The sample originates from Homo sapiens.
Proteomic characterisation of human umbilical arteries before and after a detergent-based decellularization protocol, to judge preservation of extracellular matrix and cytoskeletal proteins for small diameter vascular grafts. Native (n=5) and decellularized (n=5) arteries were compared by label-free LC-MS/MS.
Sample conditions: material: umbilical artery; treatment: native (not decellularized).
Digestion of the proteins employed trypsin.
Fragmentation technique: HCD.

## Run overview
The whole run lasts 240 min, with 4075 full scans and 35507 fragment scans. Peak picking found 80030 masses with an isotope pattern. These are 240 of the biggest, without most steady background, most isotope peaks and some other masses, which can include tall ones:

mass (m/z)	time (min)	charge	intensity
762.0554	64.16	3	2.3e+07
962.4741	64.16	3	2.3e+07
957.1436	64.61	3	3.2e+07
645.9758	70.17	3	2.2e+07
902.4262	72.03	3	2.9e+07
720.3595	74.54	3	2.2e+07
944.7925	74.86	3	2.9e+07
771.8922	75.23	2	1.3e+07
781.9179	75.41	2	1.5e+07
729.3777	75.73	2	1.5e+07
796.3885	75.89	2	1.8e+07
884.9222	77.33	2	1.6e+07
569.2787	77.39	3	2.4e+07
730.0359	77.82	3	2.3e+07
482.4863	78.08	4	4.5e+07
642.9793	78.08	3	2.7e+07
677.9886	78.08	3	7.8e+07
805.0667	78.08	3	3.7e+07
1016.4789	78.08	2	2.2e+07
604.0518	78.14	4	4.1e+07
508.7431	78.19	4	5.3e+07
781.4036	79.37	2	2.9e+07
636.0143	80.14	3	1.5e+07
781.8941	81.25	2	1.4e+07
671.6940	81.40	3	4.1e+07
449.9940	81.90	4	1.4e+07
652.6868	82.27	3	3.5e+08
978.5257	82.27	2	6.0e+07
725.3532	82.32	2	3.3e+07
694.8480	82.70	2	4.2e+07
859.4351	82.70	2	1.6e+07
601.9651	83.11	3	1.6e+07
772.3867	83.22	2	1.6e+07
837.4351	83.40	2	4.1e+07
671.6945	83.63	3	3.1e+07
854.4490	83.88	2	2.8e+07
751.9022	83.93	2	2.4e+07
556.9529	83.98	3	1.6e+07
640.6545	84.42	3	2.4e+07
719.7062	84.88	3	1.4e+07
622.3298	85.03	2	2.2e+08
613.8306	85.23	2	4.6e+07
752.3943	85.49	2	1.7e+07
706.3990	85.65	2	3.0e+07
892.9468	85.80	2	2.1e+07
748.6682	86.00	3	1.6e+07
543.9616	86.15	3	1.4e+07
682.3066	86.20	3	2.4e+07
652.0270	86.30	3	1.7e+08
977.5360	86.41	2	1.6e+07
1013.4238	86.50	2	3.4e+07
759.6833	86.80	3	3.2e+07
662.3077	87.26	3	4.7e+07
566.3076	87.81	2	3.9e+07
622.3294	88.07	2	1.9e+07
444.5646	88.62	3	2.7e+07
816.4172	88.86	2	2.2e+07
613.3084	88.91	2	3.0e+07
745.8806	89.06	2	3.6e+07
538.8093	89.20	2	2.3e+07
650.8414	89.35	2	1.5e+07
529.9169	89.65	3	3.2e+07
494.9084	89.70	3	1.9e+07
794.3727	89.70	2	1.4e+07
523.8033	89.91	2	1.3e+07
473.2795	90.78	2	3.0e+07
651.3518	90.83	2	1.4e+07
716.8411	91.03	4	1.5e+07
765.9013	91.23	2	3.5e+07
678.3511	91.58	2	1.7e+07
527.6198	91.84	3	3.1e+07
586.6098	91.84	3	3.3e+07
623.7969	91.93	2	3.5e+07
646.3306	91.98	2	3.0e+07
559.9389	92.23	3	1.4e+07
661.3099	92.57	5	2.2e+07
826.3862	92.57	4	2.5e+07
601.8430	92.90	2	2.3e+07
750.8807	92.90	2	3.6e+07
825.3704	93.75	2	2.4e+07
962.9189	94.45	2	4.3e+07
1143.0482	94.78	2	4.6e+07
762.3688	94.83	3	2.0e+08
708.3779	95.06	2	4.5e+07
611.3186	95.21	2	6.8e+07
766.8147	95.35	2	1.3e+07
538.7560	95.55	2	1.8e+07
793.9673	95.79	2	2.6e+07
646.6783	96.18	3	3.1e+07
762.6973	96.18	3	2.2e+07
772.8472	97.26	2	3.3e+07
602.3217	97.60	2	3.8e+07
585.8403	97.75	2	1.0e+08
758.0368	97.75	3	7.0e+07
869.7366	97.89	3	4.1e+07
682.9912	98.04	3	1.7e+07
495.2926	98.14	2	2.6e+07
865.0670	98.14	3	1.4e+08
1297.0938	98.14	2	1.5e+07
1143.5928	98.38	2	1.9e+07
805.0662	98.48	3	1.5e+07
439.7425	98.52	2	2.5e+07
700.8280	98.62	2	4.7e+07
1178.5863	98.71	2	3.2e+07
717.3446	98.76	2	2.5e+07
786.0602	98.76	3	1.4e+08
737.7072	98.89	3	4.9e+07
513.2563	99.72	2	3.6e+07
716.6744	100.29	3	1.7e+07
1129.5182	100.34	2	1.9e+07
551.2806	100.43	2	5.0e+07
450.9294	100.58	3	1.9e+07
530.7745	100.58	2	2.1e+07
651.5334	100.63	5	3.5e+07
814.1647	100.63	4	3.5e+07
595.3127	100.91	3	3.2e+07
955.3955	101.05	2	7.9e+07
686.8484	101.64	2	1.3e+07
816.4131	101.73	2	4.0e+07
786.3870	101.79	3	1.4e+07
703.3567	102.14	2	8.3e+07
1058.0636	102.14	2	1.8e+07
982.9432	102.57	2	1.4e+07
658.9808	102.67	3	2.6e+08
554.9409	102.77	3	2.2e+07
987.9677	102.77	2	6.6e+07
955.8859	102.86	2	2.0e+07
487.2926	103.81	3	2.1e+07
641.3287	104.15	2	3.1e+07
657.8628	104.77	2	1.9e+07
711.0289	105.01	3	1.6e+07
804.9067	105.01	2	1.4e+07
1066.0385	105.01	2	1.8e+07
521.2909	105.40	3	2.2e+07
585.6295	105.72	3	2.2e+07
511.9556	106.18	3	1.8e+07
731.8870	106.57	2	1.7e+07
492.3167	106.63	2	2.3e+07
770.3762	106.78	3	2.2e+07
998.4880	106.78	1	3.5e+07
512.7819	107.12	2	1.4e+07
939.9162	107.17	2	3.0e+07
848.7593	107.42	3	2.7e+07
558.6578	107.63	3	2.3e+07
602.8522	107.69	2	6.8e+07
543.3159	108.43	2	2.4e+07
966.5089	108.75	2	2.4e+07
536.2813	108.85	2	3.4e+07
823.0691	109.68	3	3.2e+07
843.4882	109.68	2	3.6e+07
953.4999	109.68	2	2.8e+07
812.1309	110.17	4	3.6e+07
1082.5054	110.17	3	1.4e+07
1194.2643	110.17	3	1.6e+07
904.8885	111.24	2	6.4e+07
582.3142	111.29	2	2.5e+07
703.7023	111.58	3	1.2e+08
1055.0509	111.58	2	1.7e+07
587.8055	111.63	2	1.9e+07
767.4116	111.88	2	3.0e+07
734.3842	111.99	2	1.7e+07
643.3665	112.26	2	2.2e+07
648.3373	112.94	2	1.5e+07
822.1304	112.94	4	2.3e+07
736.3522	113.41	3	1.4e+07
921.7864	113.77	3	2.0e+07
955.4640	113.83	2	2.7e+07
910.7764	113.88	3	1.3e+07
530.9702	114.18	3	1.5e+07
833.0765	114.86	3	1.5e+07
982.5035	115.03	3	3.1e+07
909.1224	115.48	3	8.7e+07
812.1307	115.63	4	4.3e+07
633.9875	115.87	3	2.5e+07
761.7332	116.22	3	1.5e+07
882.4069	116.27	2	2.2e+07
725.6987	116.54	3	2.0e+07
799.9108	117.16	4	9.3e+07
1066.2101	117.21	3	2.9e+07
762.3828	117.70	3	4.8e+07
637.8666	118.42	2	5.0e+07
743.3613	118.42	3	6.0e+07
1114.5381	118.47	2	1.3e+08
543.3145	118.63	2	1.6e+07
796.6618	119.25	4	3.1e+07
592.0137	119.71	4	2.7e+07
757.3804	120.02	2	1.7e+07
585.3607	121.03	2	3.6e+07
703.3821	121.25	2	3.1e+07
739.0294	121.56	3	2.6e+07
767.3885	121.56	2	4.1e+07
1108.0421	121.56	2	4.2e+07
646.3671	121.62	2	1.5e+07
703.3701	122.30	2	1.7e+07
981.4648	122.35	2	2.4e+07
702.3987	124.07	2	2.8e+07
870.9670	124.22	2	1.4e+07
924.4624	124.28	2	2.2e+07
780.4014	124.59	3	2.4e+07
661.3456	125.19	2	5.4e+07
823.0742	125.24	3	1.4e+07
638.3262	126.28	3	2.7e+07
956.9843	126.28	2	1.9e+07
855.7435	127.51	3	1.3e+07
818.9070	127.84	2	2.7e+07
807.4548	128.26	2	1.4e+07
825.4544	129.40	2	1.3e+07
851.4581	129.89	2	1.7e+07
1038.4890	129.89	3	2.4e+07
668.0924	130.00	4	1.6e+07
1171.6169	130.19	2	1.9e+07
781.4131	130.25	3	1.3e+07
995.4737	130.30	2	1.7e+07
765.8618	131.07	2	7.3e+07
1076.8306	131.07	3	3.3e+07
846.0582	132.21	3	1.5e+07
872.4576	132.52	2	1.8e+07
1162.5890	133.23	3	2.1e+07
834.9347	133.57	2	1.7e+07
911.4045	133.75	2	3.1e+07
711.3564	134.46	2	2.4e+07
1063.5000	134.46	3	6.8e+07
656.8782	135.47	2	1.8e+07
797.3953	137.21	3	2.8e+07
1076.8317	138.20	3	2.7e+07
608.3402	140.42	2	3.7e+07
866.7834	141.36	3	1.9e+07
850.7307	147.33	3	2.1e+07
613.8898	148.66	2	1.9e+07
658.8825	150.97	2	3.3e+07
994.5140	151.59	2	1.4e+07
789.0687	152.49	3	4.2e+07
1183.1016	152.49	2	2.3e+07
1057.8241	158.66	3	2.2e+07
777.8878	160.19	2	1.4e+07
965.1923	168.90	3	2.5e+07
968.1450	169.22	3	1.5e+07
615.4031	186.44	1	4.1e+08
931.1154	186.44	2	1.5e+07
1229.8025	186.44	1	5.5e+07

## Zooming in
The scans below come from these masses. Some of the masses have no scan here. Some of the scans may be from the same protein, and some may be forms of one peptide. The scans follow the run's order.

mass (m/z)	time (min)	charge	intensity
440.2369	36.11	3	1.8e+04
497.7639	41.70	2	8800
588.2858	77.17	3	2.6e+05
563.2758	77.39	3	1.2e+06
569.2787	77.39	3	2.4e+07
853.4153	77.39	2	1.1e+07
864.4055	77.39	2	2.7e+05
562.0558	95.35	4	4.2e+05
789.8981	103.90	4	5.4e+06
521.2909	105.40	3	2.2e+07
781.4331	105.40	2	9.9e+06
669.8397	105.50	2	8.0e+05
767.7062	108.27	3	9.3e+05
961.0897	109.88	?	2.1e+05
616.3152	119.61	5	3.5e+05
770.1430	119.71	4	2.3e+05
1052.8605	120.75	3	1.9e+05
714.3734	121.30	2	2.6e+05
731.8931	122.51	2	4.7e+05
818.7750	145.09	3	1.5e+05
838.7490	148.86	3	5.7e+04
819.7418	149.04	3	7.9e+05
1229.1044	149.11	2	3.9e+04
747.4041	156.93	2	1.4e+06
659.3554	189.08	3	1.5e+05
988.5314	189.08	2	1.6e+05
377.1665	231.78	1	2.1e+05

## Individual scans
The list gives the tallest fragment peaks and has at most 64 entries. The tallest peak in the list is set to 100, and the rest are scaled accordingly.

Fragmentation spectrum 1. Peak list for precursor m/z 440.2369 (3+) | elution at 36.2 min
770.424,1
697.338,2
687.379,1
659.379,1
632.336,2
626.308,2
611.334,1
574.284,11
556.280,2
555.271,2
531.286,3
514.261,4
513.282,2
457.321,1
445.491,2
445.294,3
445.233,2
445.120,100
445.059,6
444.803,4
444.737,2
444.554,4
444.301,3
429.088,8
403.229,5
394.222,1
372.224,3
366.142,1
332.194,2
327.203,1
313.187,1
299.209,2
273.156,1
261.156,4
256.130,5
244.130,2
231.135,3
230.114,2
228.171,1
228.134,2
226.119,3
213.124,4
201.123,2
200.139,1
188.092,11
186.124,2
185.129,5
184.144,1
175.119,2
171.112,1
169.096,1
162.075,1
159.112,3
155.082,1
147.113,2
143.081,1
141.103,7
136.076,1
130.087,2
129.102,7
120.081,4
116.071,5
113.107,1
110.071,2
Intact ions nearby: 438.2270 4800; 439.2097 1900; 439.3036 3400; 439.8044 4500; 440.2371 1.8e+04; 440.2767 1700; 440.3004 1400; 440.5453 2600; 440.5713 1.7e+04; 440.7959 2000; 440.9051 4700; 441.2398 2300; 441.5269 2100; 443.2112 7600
Interpreted peaks: y_1-H2O = 129.102, y_1-NH3 = 130.087, y_1 = 147.113, y_2-NH3 = 244.130, b_2-NH3 = 256.130, y_2 = 261.156, b_2 = 273.156, y_3 = 332.194, b_3 = 372.224, y_4 = 403.229, y_5-NH3 = 514.261, y_5 = 531.286, b_5 = 574.284, y_6 = 632.336
Plausible peptides:
* (cam)-SKVSDLTQAANK (toss-up, 45%)
* SK(cam)VSDLTQAANK (long shot, 30%)
* something unlisted (long shot, 25%)
The site of the modification is ambiguous.
From: Desmin (DES, P17661), if the peptide is right

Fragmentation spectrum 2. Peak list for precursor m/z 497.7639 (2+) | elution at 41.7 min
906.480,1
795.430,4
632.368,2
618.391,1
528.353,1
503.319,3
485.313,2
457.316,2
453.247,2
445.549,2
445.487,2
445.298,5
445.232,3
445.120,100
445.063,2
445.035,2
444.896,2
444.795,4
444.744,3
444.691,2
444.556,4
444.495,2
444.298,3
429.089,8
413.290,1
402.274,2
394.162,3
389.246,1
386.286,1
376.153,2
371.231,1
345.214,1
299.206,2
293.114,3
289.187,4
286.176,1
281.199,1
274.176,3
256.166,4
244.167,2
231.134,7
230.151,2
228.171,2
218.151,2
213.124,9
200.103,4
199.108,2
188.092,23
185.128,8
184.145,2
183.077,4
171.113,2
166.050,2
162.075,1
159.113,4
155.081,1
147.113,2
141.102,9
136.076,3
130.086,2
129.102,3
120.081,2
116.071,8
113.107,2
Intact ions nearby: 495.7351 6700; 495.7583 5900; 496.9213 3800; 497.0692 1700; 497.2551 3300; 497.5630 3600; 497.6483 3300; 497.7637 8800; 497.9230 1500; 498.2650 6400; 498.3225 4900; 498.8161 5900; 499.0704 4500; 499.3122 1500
Interpreted peaks: y_1-H2O = 129.102, y_1-NH3 = 130.086, immonium Y = 136.076, y_1 = 147.113, b_2-NH3 = 183.077, b_2 = 200.103, y_2 = 218.151, y_3 = 289.187, y_4 = 402.274, y_8-H2O++ = 453.247, y_5-H2O = 485.313, y_5 = 503.319, y_6 = 632.368, y_7 = 795.430
Plausible peptides:
* AQYETIAAK (very likely, 90%)
From: Desmin (DES, P17661)

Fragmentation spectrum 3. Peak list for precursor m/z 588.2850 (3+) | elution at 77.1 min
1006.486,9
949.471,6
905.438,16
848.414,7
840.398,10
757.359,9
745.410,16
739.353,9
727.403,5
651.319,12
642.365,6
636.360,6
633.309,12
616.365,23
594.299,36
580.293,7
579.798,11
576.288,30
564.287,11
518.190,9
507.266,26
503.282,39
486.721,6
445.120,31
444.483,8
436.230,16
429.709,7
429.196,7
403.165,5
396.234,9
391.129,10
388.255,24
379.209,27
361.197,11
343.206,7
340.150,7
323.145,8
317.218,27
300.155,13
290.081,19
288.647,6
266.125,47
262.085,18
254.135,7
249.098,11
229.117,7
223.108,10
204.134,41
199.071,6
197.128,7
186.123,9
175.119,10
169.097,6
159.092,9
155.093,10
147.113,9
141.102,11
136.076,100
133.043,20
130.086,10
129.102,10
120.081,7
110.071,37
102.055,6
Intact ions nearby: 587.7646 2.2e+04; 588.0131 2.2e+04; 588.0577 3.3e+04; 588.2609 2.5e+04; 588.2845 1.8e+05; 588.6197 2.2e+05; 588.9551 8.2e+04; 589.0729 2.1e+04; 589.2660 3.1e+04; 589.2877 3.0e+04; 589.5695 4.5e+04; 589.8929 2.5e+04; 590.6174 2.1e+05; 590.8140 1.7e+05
Interpreted peaks: none made
Plausible peptides: no peptide assigned

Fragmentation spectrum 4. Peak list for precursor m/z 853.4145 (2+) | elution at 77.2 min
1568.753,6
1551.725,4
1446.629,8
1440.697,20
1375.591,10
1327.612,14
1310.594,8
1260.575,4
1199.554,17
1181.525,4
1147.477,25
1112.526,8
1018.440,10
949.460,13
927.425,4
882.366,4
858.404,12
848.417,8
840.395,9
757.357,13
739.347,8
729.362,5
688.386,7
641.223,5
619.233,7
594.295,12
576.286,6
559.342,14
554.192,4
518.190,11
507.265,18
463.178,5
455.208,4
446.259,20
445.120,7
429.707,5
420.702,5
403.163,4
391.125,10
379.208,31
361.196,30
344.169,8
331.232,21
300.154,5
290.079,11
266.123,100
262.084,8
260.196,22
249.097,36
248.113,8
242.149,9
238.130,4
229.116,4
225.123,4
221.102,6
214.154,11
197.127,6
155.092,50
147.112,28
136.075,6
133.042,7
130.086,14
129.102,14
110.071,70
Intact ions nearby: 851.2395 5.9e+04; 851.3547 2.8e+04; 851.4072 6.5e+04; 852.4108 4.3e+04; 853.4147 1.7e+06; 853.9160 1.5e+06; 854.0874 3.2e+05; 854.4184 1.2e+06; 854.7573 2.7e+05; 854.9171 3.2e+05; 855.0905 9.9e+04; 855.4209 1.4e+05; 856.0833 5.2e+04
Interpreted peaks: immonium H = 110.071, y_1-H2O = 129.102, y_1-NH3 = 130.086, immonium C(cam) = 133.042, immonium Y = 136.075, y_1 = 147.112, internal QI-CO = 214.154, internal ID = 229.116, a_2 = 238.130, internal QI = 242.149, b_2-H2O = 248.113, b_2-NH3 = 249.097, y_2 = 260.196, internal TC(cam) = 262.084, b_2 = 266.123, internal C(cam)E = 290.079, internal IDA = 300.154, y_3 = 331.232, b_3-H2O = 361.196, b_3 = 379.208, internal TC(cam)E = 391.125, internal C(cam)EI = 403.163, b_7-H2O++ = 420.702, b_7++ = 429.707, y_4 = 446.259, b_4 = 507.265, internal C(cam)EID = 518.190, internal YTC(cam)E = 554.192, y_5 = 559.342, b_5-H2O = 576.286, b_5 = 594.295, y_6 = 688.386, a_6 = 729.362, b_6-H2O = 739.347, b_6 = 757.357, b_7-H2O = 840.395, y_7 = 848.417, b_7 = 858.404, y_8 = 949.460, b_8 = 1018.440, y_9 = 1112.526, b_9 = 1147.477, y_10 = 1199.554, y_11-NH3 = 1310.594, y_11 = 1327.612, b_11 = 1375.591, y_12 = 1440.697, b_12 = 1446.629, y_13-NH3 = 1551.725, y_13 = 1568.753
Plausible peptides:
* HQIQSYTC(cam)EIDALK (near certain, 99%)
From: Desmin (DES, P17661)

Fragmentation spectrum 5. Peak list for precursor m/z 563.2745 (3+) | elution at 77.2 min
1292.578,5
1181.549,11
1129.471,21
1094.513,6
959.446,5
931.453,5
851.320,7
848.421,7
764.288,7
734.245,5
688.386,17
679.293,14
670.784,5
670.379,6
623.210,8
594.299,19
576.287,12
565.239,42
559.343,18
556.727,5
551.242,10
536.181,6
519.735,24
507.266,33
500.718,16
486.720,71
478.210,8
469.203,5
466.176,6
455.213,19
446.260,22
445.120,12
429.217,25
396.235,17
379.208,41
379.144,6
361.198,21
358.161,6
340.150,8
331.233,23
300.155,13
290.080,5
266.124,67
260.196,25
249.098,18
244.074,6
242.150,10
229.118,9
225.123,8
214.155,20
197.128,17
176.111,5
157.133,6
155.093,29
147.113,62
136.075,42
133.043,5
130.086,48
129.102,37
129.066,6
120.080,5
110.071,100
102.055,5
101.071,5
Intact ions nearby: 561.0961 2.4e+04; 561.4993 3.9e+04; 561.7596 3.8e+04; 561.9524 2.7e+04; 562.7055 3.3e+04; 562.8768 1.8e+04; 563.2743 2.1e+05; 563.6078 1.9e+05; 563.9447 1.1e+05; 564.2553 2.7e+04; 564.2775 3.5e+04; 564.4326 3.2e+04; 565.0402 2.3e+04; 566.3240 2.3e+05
Relative to scan 4, the neutral mass is about 18.01 Da lighter. Recurring here: scan 4's b_5, y_1, y_2, y_3, y_4, y_5, y_6 and y_7. Shifted by that mass: that scan's b_9 to 1129.471, y_8 to 931.453, y_9 to 1094.513, y_10 to 1181.549.
Interpreted peaks: immonium Q = 101.071, immonium E = 102.055, immonium H = 110.071, y_1-H2O = 129.102, y_1-NH3 = 130.086, immonium C(cam) = 133.043, immonium Y = 136.075, y_1 = 147.113, internal QI-CO = 214.155, internal ID = 229.118, internal QI = 242.150, internal T(-h2o)C(cam) = 244.074, b_2-NH3 = 249.098, y_2 = 260.196, b_2 = 266.124, internal C(cam)E = 290.080, internal IDA = 300.155, y_3 = 331.233, internal EID-H2O = 340.150, internal EID = 358.161, b_3-H2O = 361.198, b_3 = 379.208, y_4 = 446.260, b_8++ = 500.718, b_4 = 507.266, internal YT(-h2o)C(cam)E = 536.181, b_9-NH3++ = 556.727, y_5 = 559.343, b_9++ = 565.239, b_5-H2O = 576.287, b_5 = 594.299, y_6-H2O = 670.379, b_11-NH3++ = 670.784, b_11++ = 679.293, y_6 = 688.386, y_7 = 848.421, y_8 = 931.453, y_9 = 1094.513, b_9 = 1129.471, y_10 = 1181.549, y_11-NH3 = 1292.578
Plausible peptides:
* HQIQSYT(-h2o)C(cam)EIDALK (very likely, 90%)
From: Desmin (DES, P17661)

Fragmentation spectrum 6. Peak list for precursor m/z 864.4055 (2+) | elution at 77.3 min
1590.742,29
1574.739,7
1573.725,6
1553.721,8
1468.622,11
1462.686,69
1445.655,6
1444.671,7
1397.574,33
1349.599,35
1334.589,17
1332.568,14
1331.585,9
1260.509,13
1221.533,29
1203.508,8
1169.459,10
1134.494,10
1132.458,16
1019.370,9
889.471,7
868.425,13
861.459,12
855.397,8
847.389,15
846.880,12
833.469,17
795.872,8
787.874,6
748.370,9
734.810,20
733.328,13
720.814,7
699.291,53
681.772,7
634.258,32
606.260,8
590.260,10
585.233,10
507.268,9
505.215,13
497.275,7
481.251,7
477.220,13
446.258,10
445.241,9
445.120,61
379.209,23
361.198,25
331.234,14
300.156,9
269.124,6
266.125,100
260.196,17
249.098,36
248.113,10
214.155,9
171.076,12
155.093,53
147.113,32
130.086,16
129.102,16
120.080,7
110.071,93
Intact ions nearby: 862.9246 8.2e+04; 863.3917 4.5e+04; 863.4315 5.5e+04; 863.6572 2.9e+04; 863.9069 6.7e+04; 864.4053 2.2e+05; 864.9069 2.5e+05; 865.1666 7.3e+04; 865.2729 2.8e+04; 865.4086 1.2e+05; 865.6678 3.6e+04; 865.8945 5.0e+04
Interpreted peaks: none made
Plausible peptides: unassigned

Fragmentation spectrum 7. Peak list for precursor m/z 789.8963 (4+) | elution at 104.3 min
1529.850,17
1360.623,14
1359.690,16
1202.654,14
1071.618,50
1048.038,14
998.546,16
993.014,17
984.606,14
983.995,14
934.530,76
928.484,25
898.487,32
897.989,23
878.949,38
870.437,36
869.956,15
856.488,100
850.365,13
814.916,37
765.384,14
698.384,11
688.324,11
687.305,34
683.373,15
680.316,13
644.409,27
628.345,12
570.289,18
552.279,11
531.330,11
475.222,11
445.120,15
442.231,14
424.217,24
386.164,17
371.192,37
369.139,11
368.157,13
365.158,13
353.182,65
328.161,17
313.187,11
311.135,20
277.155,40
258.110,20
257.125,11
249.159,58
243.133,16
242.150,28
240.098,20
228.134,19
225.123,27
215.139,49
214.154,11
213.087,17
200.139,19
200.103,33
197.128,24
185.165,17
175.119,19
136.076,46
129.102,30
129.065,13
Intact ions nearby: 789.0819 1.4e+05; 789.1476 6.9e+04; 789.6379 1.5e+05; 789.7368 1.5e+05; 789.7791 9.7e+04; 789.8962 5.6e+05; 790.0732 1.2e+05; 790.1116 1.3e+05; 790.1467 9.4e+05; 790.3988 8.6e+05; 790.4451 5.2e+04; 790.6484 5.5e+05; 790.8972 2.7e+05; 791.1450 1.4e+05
Interpreted peaks: none made
Plausible peptides: none found

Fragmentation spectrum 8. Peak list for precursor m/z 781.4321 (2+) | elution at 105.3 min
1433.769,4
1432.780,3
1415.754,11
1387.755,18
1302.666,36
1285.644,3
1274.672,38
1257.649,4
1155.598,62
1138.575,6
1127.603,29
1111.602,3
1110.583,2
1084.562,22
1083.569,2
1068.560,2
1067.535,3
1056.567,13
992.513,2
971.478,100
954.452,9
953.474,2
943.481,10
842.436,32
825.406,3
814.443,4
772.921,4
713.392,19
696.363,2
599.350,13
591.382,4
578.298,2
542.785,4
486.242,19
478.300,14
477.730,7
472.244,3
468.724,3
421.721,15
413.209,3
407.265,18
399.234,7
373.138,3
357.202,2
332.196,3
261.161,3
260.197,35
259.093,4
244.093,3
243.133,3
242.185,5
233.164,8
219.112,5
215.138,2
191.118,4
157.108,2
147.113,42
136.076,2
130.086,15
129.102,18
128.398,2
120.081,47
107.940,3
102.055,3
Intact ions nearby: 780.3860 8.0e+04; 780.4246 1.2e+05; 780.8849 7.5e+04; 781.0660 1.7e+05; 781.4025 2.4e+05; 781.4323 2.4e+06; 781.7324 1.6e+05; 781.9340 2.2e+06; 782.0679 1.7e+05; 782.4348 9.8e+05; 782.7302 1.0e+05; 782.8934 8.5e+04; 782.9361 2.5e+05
Interpreted peaks: immonium E = 102.055, immonium F = 120.081, y_1-H2O = 129.102, y_1-NH3 = 130.086, y_1 = 147.113, internal AF-CO = 191.118, internal IE-CO = 215.138, internal AF = 219.112, internal FL-CO = 233.164, y_2-H2O = 242.185, internal IE = 243.133, internal NE = 244.093, internal EE = 259.093, y_2 = 260.197, internal FL = 261.161, internal IAF = 332.196, b_6++ = 357.202, internal NEE = 373.138, b_3 = 399.234, y_3 = 407.265, b_7-NH3++ = 413.209, b_7++ = 421.721, b_8-NH3++ = 477.730, y_4 = 478.300, b_8++ = 486.242, b_9++ = 542.785, b_10++ = 578.298, y_5 = 591.382, b_5 = 599.350, b_6-NH3 = 696.363, b_6 = 713.392, p-NH3++ = 772.921, a_7 = 814.443, b_7-NH3 = 825.406, b_7 = 842.436, a_8 = 943.481, b_8-H2O = 953.474, b_8-NH3 = 954.452, b_8 = 971.478, a_9 = 1056.567, b_9-NH3 = 1067.535, b_9 = 1084.562, a_10 = 1127.603, b_10-NH3 = 1138.575, b_10 = 1155.598, y_11-H2O = 1274.672, b_11-NH3 = 1285.644, b_11 = 1302.666, y_12-H2O = 1387.755, b_12 = 1415.754
Plausible peptides:
* RIESLNEEIAFLK (near certain, 99%)
From: Desmin (DES, P17661)

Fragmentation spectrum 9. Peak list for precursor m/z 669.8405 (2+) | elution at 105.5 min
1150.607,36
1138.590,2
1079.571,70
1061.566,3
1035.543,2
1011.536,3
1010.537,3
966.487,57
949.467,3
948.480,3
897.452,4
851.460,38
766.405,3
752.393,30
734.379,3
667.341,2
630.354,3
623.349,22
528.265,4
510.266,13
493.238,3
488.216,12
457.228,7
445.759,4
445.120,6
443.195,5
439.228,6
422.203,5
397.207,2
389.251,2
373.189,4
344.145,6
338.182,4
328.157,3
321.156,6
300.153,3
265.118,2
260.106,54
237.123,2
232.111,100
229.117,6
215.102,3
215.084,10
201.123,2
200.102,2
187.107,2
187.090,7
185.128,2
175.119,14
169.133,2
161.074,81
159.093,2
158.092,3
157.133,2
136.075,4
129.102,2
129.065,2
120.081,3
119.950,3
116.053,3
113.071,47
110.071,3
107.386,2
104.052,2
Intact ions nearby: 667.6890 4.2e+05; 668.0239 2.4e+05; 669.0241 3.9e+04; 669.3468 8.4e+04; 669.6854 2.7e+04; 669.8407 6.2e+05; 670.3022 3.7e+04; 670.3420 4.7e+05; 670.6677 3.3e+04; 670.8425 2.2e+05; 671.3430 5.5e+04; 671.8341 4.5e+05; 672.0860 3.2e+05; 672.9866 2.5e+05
Interpreted peaks: immonium M = 104.052, immonium Y = 136.075, internal AL-CO = 157.133, y_1-NH3 = 158.092, a_1 = 161.074, y_1 = 175.119, internal AL = 185.128, internal DV-CO = 187.107, internal LD-CO = 201.123, internal DV = 215.102, internal LD = 229.117, a_2 = 232.111, internal TY-CO = 237.123, b_2 = 260.106, internal TY = 265.118, internal ALD = 300.153, y_2-NH3 = 321.156, y_2 = 338.182, internal DVE = 344.145, b_3 = 373.189, y_3-NH3 = 422.203, y_3 = 439.228, internal LDVE = 457.228, b_4 = 488.216, y_4-NH3 = 493.238, y_4 = 510.266, y_5 = 623.349, y_6-H2O = 734.379, y_6 = 752.393, y_7 = 851.460, y_8-H2O = 948.480, y_8-NH3 = 949.467, y_8 = 966.487, y_9-H2O = 1061.566, y_9 = 1079.571, y_10 = 1150.607
Plausible peptides:
* (cam)-MALDVEIATYR (very likely, 85%)
* something unlisted (long shot, 15%)
From: Desmin (DES, P17661)

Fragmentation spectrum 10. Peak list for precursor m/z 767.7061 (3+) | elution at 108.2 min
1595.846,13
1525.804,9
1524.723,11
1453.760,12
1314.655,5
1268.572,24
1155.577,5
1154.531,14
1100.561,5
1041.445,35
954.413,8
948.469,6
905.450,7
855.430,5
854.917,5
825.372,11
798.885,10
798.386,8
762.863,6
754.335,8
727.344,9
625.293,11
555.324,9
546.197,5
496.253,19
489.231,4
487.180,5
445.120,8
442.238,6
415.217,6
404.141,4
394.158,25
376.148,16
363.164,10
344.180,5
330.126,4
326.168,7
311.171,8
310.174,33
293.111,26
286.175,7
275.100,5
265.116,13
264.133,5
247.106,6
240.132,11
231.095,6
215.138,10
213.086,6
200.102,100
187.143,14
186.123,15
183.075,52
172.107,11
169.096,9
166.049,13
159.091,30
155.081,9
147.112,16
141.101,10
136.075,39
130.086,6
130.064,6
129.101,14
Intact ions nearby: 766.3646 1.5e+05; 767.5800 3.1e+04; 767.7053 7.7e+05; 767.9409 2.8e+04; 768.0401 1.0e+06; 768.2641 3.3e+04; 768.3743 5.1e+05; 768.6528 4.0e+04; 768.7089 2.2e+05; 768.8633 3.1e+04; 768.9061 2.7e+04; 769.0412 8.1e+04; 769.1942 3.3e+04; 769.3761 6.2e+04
Relative to scan 2, this peptide measures about 1306.58 Da heavier. Recurring here: that scan's b_2 and y_1. Shifted by that mass: that scan's y_2 to 1524.723 (y_12 here).
Interpreted peaks: y_1-H2O = 129.101, y_1-NH3 = 130.086, immonium Y = 136.075, y_1 = 147.112, immonium W = 159.091, a_2 = 172.107, b_2-NH3 = 183.075, internal TI-CO = 187.143, b_2 = 200.102, internal ET-H2O = 213.086, internal TI = 215.138, internal ET = 231.095, internal YE-CO = 265.116, internal YE-H2O = 275.100, internal TIA = 286.175, internal YE = 293.111, y_2 = 310.174, internal ETI-H2O = 326.168, internal EAE = 330.126, internal ETI = 344.180, b_3 = 363.164, internal YET-H2O = 376.148, internal YET = 394.158, internal ETIA = 415.217, internal AAK(cam)N = 442.238, y_3 = 496.253, y_4 = 625.293, y_11++ = 727.344, y_5 = 754.335, y_12++ = 762.863, y_13++ = 798.386, y_13++ isotope = 798.885, y_6 = 825.372, y_14++ = 854.917, y_15++ = 905.450, y_7 = 954.413, y_8 = 1041.445, y_9 = 1154.531, y_10 = 1268.572, y_12 = 1524.723
Plausible peptides:
* AQYETIAAK(cam)NISEAEEWYK (very likely, 90%)
From: Desmin (DES, P17661)

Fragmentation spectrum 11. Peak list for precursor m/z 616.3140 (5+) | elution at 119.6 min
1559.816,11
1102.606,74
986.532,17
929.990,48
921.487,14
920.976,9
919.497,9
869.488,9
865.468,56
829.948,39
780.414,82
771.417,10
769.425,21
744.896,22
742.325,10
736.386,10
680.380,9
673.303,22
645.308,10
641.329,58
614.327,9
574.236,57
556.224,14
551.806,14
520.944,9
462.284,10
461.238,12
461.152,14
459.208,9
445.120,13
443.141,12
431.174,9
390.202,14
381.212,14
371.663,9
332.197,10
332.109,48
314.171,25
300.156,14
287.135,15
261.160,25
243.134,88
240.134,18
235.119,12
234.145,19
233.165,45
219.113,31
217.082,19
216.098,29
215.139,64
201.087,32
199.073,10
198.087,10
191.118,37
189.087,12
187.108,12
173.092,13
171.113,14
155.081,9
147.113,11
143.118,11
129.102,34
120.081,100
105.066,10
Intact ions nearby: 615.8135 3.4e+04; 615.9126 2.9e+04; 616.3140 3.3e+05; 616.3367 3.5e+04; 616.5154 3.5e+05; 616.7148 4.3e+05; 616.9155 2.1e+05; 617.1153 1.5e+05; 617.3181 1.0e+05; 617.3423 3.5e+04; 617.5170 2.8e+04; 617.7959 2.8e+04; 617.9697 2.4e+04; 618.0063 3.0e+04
Interpreted peaks: immonium F = 120.081, y_1-H2O = 129.102, internal AV-CO = 143.118, y_1 = 147.113, internal AV = 171.113, internal EA-CO = 173.092, internal VS = 187.108, internal ES-CO = 189.087, internal AF-CO = 191.118, internal SQ-H2O = 198.087, internal ES-H2O = 199.073, internal EA = 201.087, a_2 = 215.139, internal SQ = 216.098, internal ES = 217.082, internal AF = 219.113, internal FL-CO = 233.165, y_2 = 234.145, internal PH = 235.119, b_2 = 243.134, internal FL = 261.160, internal SQA = 287.135, internal EAV = 300.156, internal LEA = 314.171, internal SED = 332.109, internal AFL = 332.197, y_3 = 381.212, internal FLE = 390.202, internal SEDV = 431.174, b_4 = 459.208, internal ESED = 461.152, internal AFLE = 461.238, internal KPHV = 462.284, y_9++ = 551.806, b_5-H2O = 556.224, b_5 = 574.236, y_5 = 641.329, a_6 = 645.308, b_6 = 673.303, y_11++ = 680.380, y_12-NH3++ = 736.386, b_7-H2O = 742.325, y_12++ = 744.896, y_6 = 769.425, y_13-H2O++ = 771.417, y_13++ = 780.414, y_14++ = 829.948, y_15++ = 865.468, y_16-H2O++ = 920.976, y_16++ = 929.990, y_17++ = 986.532, y_9 = 1102.606, y_13 = 1559.816
Plausible peptides:
* LESEDVSQAFLEAVAEEKPHVKPYFSK (near certain, 99%)
From: a variant or close relative of Myosin light chain kinase, smooth muscle (MYLK, Q15746)

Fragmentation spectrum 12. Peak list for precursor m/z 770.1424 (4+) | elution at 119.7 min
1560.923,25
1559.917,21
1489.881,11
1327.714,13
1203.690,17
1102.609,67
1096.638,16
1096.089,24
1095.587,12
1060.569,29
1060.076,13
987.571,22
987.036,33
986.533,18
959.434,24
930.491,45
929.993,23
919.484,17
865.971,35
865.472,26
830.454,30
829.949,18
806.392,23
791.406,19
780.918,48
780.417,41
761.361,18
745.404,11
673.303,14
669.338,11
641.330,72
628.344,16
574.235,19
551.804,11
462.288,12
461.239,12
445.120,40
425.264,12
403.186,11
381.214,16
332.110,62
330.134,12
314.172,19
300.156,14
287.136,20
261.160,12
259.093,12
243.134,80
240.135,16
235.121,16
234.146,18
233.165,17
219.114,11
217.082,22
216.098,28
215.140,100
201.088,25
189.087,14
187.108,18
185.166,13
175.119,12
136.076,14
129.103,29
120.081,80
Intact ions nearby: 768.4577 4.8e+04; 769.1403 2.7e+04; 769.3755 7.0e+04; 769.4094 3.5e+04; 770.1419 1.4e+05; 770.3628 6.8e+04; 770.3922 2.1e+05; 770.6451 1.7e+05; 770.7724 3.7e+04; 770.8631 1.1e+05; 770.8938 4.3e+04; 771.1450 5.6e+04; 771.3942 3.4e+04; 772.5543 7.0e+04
Same neutral mass as scan 11, in a different charge state and at about the same time. The peaks in common include scan 11's y_5, y_9, y_9++, y_13++, y_14++, y_15++, y_16++ and y_17++.
Interpreted peaks: immonium F = 120.081, y_1-H2O = 129.103, immonium Y = 136.076, internal VS = 187.108, internal ES-CO = 189.087, internal EA = 201.088, a_2 = 215.140, internal SQ = 216.098, internal ES = 217.082, internal AF = 219.114, internal FL-CO = 233.165, y_2 = 234.146, internal PH = 235.121, b_2 = 243.134, internal EE = 259.093, internal FL = 261.160, internal SQA = 287.136, internal EAV = 300.156, internal LEA = 314.172, internal SED = 332.110, y_3 = 381.214, internal AFLE = 461.239, y_9++ = 551.804, b_5 = 574.235, y_5 = 641.330, b_6 = 673.303, y_13++ = 780.417, y_13++ isotope = 780.918, y_14++ = 829.949, y_14++ isotope = 830.454, y_15++ = 865.472, y_15++ isotope = 865.971, y_16++ = 929.993, y_16++ isotope = 930.491, b_9 = 959.434, y_17++ = 986.533, y_17++ isotope = 987.036, y_18++ = 1060.076, y_18++ isotope = 1060.569, y_19++ = 1095.587, y_19++ isotope = 1096.089, y_9 = 1102.609
Plausible peptides:
* LESEDVSQAFLEAVAEEKPHVKPYFSK (near certain, 99%)
From: a variant or close relative of Myosin light chain kinase, smooth muscle (MYLK, Q15746)

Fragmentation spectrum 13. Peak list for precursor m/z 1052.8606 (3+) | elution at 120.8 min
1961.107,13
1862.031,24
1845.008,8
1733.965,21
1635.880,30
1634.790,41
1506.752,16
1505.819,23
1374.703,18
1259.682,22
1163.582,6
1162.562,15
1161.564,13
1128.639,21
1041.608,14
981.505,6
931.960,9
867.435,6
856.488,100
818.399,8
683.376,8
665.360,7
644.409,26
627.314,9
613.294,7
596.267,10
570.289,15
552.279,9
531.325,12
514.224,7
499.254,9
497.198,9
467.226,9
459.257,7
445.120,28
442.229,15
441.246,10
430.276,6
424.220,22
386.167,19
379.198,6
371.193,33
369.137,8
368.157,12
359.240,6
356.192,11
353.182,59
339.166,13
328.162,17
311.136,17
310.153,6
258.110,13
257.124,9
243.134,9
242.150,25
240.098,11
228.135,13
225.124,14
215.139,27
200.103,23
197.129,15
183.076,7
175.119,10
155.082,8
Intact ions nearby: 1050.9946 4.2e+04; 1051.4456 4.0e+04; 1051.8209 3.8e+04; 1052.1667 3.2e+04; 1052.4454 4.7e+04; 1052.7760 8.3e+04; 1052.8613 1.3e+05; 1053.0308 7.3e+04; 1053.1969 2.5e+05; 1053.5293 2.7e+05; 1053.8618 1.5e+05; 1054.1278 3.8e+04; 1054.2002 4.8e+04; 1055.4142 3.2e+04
Interpreted peaks: y_1 = 175.119, internal QA = 200.103, a_2 = 215.139, b_2-H2O = 225.124, internal QV = 228.135, internal QE-H2O = 240.098, internal LQ = 242.150, b_2 = 243.134, internal QQ = 257.124, internal QE = 258.110, internal QAQ = 328.162, b_3-H2O = 353.182, internal QQV = 356.192, y_3 = 359.240, internal QEQ-H2O = 368.157, b_3 = 371.193, internal QEQ = 386.167, b_4-H2O = 424.220, y_4 = 430.276, internal LQAQ = 441.246, b_4 = 442.229, internal QLQE = 499.254, internal QEQQ = 514.224, y_5 = 531.325, b_5-H2O = 552.279, b_5 = 570.289, y_6 = 644.409, b_6-H2O = 665.360, b_6 = 683.376, y_8 = 856.488, y_15++ = 867.435, y_9 = 1041.608, y_10 = 1128.639, y_11 = 1259.682, y_12 = 1374.703, y_14 = 1634.790
Plausible peptides:
* ELQAQLQEQQVQVEMDMSK(cam)PDLTAALR (very likely, 90%)
From: Desmin (DES, P17661)

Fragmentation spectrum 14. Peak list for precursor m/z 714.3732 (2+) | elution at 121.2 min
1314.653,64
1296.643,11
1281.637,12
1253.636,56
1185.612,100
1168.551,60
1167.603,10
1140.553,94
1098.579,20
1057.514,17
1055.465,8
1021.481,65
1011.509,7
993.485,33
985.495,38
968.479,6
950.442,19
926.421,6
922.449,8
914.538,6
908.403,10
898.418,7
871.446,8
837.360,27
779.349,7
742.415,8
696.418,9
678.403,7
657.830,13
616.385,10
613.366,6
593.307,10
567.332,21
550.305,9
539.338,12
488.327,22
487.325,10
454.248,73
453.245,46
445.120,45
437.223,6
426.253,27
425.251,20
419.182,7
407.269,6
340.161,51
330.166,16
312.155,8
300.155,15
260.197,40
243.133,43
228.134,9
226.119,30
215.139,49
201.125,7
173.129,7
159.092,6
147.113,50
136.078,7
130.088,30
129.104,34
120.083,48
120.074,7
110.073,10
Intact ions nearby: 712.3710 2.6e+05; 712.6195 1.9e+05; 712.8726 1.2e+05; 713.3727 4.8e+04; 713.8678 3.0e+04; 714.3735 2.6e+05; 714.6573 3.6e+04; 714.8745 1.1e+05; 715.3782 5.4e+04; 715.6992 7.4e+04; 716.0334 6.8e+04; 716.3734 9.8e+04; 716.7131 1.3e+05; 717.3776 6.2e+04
Compared with scan 8, the neutral mass is about 134.12 Da lighter. Shared peaks include that scan's y_1, y_2 and y_3. Shifted by that mass: that scan's b_8 to 837.360 (b_7 here), b_9 to 950.442 (b_8 here), b_10 to 1021.481 (b_9 here), b_11 to 1168.551 (b_10 here), b_12 to 1281.637 (b_11 here).
Interpreted peaks: immonium F = 120.083, y_1-NH3 = 130.088, y_1 = 147.113, internal SL-CO = 173.129, internal SL = 201.125, a_2 = 215.139, internal LN = 228.134, b_2 = 243.133, y_2 = 260.197, b_3-H2O = 312.155, b_3 = 330.166, y_3 = 407.269, y_10++ = 593.307, y_11++ = 657.830, y_6 = 742.415, b_7 = 837.360, y_7 = 871.446, a_8 = 922.449, b_8 = 950.442, y_8 = 985.495, a_9 = 993.485, b_9 = 1021.481, y_9 = 1098.579, a_10 = 1140.553, y_10-H2O = 1167.603, b_10 = 1168.551, y_10 = 1185.612, a_11 = 1253.636, b_11 = 1281.637, y_11-H2O = 1296.643, y_11 = 1314.653
Plausible peptides:
* IESLNEEIAFLK + a sodium ion in place of a proton (+21.982 Da) (site open) (very likely, 90%)
From: Desmin (DES, P17661)

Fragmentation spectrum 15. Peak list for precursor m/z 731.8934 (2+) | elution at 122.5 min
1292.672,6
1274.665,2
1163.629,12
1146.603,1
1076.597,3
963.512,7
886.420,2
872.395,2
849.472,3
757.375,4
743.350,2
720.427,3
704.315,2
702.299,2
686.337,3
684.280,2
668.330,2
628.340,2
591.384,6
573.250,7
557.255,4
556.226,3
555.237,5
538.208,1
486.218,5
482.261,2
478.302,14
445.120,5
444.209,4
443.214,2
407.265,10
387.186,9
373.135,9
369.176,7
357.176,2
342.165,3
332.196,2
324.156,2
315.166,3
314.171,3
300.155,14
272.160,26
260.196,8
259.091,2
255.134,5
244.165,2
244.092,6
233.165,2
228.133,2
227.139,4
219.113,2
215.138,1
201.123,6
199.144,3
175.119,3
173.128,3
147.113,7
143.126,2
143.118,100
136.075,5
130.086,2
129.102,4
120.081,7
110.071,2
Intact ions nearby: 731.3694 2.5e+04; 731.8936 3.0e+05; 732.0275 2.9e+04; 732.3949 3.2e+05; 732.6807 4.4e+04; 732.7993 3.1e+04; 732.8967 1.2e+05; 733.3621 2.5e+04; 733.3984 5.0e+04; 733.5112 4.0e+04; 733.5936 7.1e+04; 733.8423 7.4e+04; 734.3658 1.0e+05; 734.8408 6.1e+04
Against scan 14, this peptide measures about 35.04 Da heavier. The peaks in common include scan 14's y_1, y_2 and y_3. Shifted by that mass: scan 14's b_7 to 872.395.
Interpreted peaks: immonium F = 120.081, y_1-H2O = 129.102, y_1-NH3 = 130.086, a_1 = 143.118, y_1 = 147.113, internal SL-CO = 173.128, internal SL = 201.123, internal AF = 219.113, internal LN = 228.133, internal NE = 244.092, internal EE = 259.091, y_2 = 260.196, a_2 = 272.160, b_2 = 300.155, internal EIA = 314.171, internal SLN = 315.166, internal IAF = 332.196, internal LNE = 357.176, b_3-H2O = 369.176, internal NEE = 373.135, b_3 = 387.186, y_3 = 407.265, internal EEIA = 443.214, internal ESLN = 444.209, y_4 = 478.302, y_8++ = 482.261, internal LNEE = 486.218, y_5 = 591.384, y_6 = 720.427, b_6 = 743.350, y_7 = 849.472, b_7 = 872.395, y_8 = 963.512, y_9 = 1076.597, y_10-NH3 = 1146.603, y_10 = 1163.629, y_11-H2O = 1274.665, y_11 = 1292.672
Plausible peptides:
* (cam)-IESLNEEIAFLK (very likely, 85%)
* something unlisted (long shot, 15%)
From: Desmin (DES, P17661)

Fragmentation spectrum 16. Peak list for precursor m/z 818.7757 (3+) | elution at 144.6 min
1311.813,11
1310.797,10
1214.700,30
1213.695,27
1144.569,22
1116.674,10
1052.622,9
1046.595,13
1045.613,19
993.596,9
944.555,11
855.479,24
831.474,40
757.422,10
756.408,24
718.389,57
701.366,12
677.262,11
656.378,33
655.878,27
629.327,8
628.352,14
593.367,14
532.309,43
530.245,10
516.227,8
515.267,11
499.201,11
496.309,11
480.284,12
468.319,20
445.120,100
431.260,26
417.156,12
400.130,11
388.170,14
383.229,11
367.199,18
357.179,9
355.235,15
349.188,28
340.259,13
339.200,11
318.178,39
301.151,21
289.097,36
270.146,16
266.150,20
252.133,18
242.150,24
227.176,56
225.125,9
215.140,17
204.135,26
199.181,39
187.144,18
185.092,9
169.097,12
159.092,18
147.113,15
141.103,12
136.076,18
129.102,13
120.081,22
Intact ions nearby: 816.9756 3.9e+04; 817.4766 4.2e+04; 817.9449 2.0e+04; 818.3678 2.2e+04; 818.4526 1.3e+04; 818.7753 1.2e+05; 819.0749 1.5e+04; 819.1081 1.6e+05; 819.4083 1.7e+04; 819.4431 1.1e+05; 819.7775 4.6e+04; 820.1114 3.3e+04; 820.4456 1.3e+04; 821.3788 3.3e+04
Interpreted peaks: y_1-H2O = 129.102, internal PA-CO = 141.103, y_1 = 147.113, immonium W = 159.092, internal PA = 169.097, internal TI-CO = 187.144, a_2 = 199.181, y_2 = 204.135, internal TI = 215.140, b_2 = 227.176, internal LQ = 242.150, internal PAT-H2O = 252.133, internal PPA = 266.150, internal PAT = 270.146, internal QC(cam) = 289.097, y_3-NH3 = 301.151, y_3 = 318.178, b_3 = 340.259, internal LLQ = 355.235, internal PPAT = 367.199, internal PATI = 383.229, internal QC(cam)Q = 417.156, y_4 = 431.260, b_4 = 468.319, internal PPATI = 480.284, internal LLQC(cam) = 515.267, internal QC(cam)QV = 516.227, y_5 = 532.309, internal PPATII = 593.367, b_5 = 628.352, y_12++ = 655.878, y_12++ isotope = 656.378, y_6-NH3 = 701.366, y_6 = 718.389, b_6 = 756.408, y_7 = 831.474, b_7 = 855.479, y_8 = 944.555, y_9 = 1045.613, b_10 = 1144.569, y_11 = 1213.695, y_11 isotope = 1214.700
Plausible peptides:
* LLLQC(cam)QVSSDPPATIIWTLNGK (near certain, 99%)
From: Myosin light chain kinase, smooth muscle (MYLK, Q15746)

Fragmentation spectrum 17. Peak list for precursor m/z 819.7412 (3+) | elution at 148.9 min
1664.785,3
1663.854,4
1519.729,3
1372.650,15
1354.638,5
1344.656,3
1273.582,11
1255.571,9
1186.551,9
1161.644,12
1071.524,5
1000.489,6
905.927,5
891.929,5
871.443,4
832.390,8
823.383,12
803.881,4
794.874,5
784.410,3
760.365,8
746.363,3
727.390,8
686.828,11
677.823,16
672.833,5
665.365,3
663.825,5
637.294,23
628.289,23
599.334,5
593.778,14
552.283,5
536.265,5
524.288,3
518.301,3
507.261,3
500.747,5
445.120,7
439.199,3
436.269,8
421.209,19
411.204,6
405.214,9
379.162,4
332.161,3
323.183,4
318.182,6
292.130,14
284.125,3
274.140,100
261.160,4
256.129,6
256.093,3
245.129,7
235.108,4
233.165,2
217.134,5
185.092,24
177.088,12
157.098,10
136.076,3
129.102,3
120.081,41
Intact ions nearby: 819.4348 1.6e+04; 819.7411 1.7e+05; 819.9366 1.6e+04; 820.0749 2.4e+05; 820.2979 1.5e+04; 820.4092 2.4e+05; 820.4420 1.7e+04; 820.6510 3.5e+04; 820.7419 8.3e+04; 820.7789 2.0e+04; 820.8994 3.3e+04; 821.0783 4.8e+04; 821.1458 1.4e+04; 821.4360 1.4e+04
Interpreted peaks: immonium F = 120.081, immonium Y = 136.076, internal PS-CO = 157.098, y_2 = 177.088, internal PS = 185.092, internal FP-CO = 217.134, internal FL-CO = 233.165, internal FS = 235.108, internal FP = 245.129, y_3-H2O = 256.129, internal FL = 261.160, y_3 = 274.140, internal YQ = 292.130, internal GFL = 318.182, b_3 = 323.183, internal FPS = 332.161, internal IYQ = 405.214, y_4 = 421.209, b_4 = 436.269, internal FSGF = 439.199, b_9++ = 500.747, b_10++ = 536.265, b_11++ = 593.778, b_5 = 599.334, b_12-H2O++ = 628.289, b_12++ = 637.294, b_13-H2O++ = 677.823, b_13++ = 686.828, b_6 = 727.390, b_14++ = 760.365, b_7 = 784.410, b_15-H2O++ = 794.874, b_15++ = 803.881, b_16-H2O++ = 823.383, b_16++ = 832.390, b_8 = 871.443, b_17++ = 905.927, b_9 = 1000.489, b_10 = 1071.524, b_11 = 1186.551, b_12-H2O = 1255.571, b_12 = 1273.582, a_13 = 1344.656, b_13-H2O = 1354.638, b_13 = 1372.650, b_14 = 1519.729
Plausible peptides:
* KGHIYQGSEADSVFSGFLIFPSA (near certain, 99%)
From: Complement C1q subcomponent subunit A (C1QA, P02745)

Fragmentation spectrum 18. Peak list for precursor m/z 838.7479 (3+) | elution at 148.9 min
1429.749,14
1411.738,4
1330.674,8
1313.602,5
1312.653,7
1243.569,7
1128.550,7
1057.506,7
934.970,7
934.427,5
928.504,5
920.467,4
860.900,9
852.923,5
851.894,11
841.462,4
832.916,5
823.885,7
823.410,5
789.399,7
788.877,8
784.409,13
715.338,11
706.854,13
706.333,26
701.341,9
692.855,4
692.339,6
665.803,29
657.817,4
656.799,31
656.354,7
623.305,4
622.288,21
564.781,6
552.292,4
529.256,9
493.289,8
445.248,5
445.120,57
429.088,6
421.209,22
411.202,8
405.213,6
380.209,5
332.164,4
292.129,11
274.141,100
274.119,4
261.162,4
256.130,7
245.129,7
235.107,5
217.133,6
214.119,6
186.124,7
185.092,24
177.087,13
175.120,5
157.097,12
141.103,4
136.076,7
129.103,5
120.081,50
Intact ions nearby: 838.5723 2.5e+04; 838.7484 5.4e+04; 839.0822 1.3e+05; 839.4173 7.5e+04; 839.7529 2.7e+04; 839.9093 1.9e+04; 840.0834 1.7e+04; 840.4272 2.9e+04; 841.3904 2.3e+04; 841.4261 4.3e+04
Compared with scan 17, this peptide measures about 57.02 Da heavier. Shared peaks include scan 17's y_2, y_3 and y_4. Moved by the same mass: that scan's b_3 to 380.209, b_4 to 493.289, b_5 to 656.354, b_6 to 784.409, b_9 to 1057.506.
Interpreted peaks: immonium F = 120.081, immonium Y = 136.076, internal PS-CO = 157.097, y_2 = 177.087, internal PS = 185.092, b_1 = 186.124, internal FP-CO = 217.133, internal FS = 235.107, internal FP = 245.129, y_3-H2O = 256.130, internal FL = 261.162, y_3 = 274.141, internal YQ = 292.129, b_3 = 380.209, internal IYQ = 405.213, y_4 = 421.209, internal IFPS = 445.248, b_4 = 493.289, b_9++ = 529.256, b_10++ = 564.781, b_11++ = 622.288, b_5 = 656.354, b_12-H2O++ = 656.799, b_12++ = 665.803, b_13-H2O++ = 706.333, b_13++ = 715.338, b_6 = 784.409, b_14++ = 788.877, b_15-NH3++ = 823.885, b_16-H2O++ = 851.894, b_16++ = 860.900, b_17++ = 934.427, b_9 = 1057.506, b_10 = 1128.550, b_11 = 1243.569
Plausible peptides:
* (cam)-KGHIYQGSEADSVFSGFLIFPSA (toss-up, 60%)
* K(cam)GHIYQGSEADSVFSGFLIFPSA (long shot, 20%)
* KGH(cam)IYQGSEADSVFSGFLIFPSA (long shot, 10%)
The site of the modification is ambiguous.
From: Complement C1q subcomponent subunit A (C1QA, P02745)

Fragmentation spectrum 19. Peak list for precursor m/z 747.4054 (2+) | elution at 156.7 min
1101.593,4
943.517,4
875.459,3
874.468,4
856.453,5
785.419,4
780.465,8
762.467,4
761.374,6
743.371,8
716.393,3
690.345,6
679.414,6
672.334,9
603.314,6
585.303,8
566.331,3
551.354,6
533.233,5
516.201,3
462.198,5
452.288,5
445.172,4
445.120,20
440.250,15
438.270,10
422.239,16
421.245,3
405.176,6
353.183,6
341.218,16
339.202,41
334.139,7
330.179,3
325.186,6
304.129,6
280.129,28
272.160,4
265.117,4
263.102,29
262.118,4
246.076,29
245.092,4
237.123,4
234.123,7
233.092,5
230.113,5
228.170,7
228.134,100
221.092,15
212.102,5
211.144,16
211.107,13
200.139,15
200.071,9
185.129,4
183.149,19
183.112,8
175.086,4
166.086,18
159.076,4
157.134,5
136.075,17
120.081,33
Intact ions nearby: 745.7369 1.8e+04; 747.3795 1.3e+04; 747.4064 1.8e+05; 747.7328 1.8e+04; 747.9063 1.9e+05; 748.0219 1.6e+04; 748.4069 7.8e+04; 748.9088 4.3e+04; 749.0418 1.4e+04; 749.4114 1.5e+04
Interpreted peaks: immonium F = 120.081, immonium Y = 136.075, internal AL-CO = 157.134, internal SA = 159.076, y_1 = 166.086, internal LP-CO = 183.149, internal AL = 185.129, a_2 = 200.139, b_2-NH3 = 211.107, internal LP = 211.144, internal QT-H2O = 212.102, b_2 = 228.134, internal QT = 230.113, internal TY-CO = 237.123, y_2-H2O = 262.118, y_2-NH3 = 263.102, internal TY = 265.117, internal SAL = 272.160, y_2 = 280.129, internal NLP = 325.186, internal PIQ = 339.202, b_3 = 341.218, b_4-NH3 = 421.245, b_4 = 438.270, internal PIQT = 440.250, internal LPIQ = 452.288, b_5 = 551.354, internal PIQTY = 603.314, b_6 = 679.414, internal PIQTYS = 690.345, b_7 = 780.465, b_8 = 943.517, b_10 = 1101.593
Plausible peptides:
* INLPIQTYSALNF (near certain, 99%)
From: Desmin (DES, P17661)

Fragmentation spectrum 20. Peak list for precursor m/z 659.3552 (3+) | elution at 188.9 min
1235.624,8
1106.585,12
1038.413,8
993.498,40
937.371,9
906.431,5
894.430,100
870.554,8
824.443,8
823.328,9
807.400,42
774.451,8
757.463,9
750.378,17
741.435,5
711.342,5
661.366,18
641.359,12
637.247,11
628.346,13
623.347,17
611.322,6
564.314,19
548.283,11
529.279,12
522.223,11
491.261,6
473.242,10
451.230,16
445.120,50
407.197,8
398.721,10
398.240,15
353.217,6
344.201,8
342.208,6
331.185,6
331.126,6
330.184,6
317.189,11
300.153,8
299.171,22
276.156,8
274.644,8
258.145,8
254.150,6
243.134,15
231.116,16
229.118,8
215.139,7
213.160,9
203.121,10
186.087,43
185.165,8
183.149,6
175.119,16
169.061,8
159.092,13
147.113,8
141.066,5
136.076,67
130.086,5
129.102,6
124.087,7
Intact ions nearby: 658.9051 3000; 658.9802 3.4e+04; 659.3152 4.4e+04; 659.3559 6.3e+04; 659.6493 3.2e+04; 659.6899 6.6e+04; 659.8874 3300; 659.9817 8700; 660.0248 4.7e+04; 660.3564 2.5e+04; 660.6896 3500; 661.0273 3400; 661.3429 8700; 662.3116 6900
Interpreted peaks: b_2-NH3 = 169.061, y_1 = 175.119, internal IV-CO = 185.165, b_2 = 186.087, internal VM-CO = 203.121, internal IV = 213.160, internal LE-CO = 215.139, internal VM = 231.116, internal LE = 243.134, b_3 = 299.171, internal GEL = 300.153, internal VMV = 330.184, internal SGGE = 331.126, internal IVM = 344.201, b_4 = 398.240, y_3 = 451.230, internal MVLE = 473.242, b_5 = 529.279, y_4 = 564.314, b_6-NH3 = 611.322, b_6 = 628.346, b_7 = 741.435, y_6 = 750.378, y_7 = 807.400, y_8 = 894.430, y_9 = 993.498, y_10 = 1106.585, y_11 = 1235.624
Plausible peptides:
* ANIVMVLEIVSGGELFER (near certain, 99%)
From: Myosin light chain kinase, smooth muscle (MYLK, Q15746)

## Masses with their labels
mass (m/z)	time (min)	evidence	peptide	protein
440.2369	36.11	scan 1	(cam)-SKVSDLTQAANK (only a guess)	DES, if the peptide is right
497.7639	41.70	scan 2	AQYETIAAK	DES
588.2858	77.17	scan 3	unlabelled	-
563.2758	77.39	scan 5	HQIQSYT(-h2o)C(cam)EIDALK	DES
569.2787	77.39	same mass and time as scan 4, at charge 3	HQIQSYTC(cam)EIDALK	DES
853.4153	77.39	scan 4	HQIQSYTC(cam)EIDALK	DES
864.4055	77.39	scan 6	unlabelled	-
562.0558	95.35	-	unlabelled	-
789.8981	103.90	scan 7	unlabelled	-
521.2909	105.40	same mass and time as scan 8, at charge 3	RIESLNEEIAFLK	DES
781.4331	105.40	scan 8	RIESLNEEIAFLK	DES
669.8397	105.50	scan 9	(cam)-MALDVEIATYR	DES
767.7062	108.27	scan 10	AQYETIAAK(cam)NISEAEEWYK	DES
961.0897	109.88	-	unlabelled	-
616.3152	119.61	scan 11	LESEDVSQAFLEAVAEEKPHVKPYFSK	a variant or close relative of MYLK
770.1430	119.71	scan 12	LESEDVSQAFLEAVAEEKPHVKPYFSK	a variant or close relative of MYLK
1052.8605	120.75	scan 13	ELQAQLQEQQVQVEMDMSK(cam)PDLTAALR	DES
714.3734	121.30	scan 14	IESLNEEIAFLK plus a sodium ion in place of a proton (+21.982 Da), site not determined	DES
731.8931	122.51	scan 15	(cam)-IESLNEEIAFLK	DES
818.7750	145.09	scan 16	LLLQC(cam)QVSSDPPATIIWTLNGK	MYLK
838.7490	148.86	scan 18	(cam)-KGHIYQGSEADSVFSGFLIFPSA (site uncertain)	C1QA
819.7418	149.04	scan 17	KGHIYQGSEADSVFSGFLIFPSA	C1QA
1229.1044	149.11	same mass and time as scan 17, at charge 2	KGHIYQGSEADSVFSGFLIFPSA	C1QA
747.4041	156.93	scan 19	INLPIQTYSALNF	DES
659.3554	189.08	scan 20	ANIVMVLEIVSGGELFER	MYLK
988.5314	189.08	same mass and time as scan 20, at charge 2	ANIVMVLEIVSGGELFER	MYLK
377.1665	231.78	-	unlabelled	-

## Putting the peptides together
- Scans 2, 4, 5, 8, 9, 10, 13, 14, 15 and 19: 8 peptides of Desmin (DES, P17661). These scans cover residues 228-240, 249-275, 279-297, 326-339, 396-406 and 416-428 of its 470 residues. Scan 1 may belong here too.
- Scans 11, 12, 16 and 20: 3 peptides of Myosin light chain kinase, smooth muscle (MYLK, Q15746) or of its close relatives.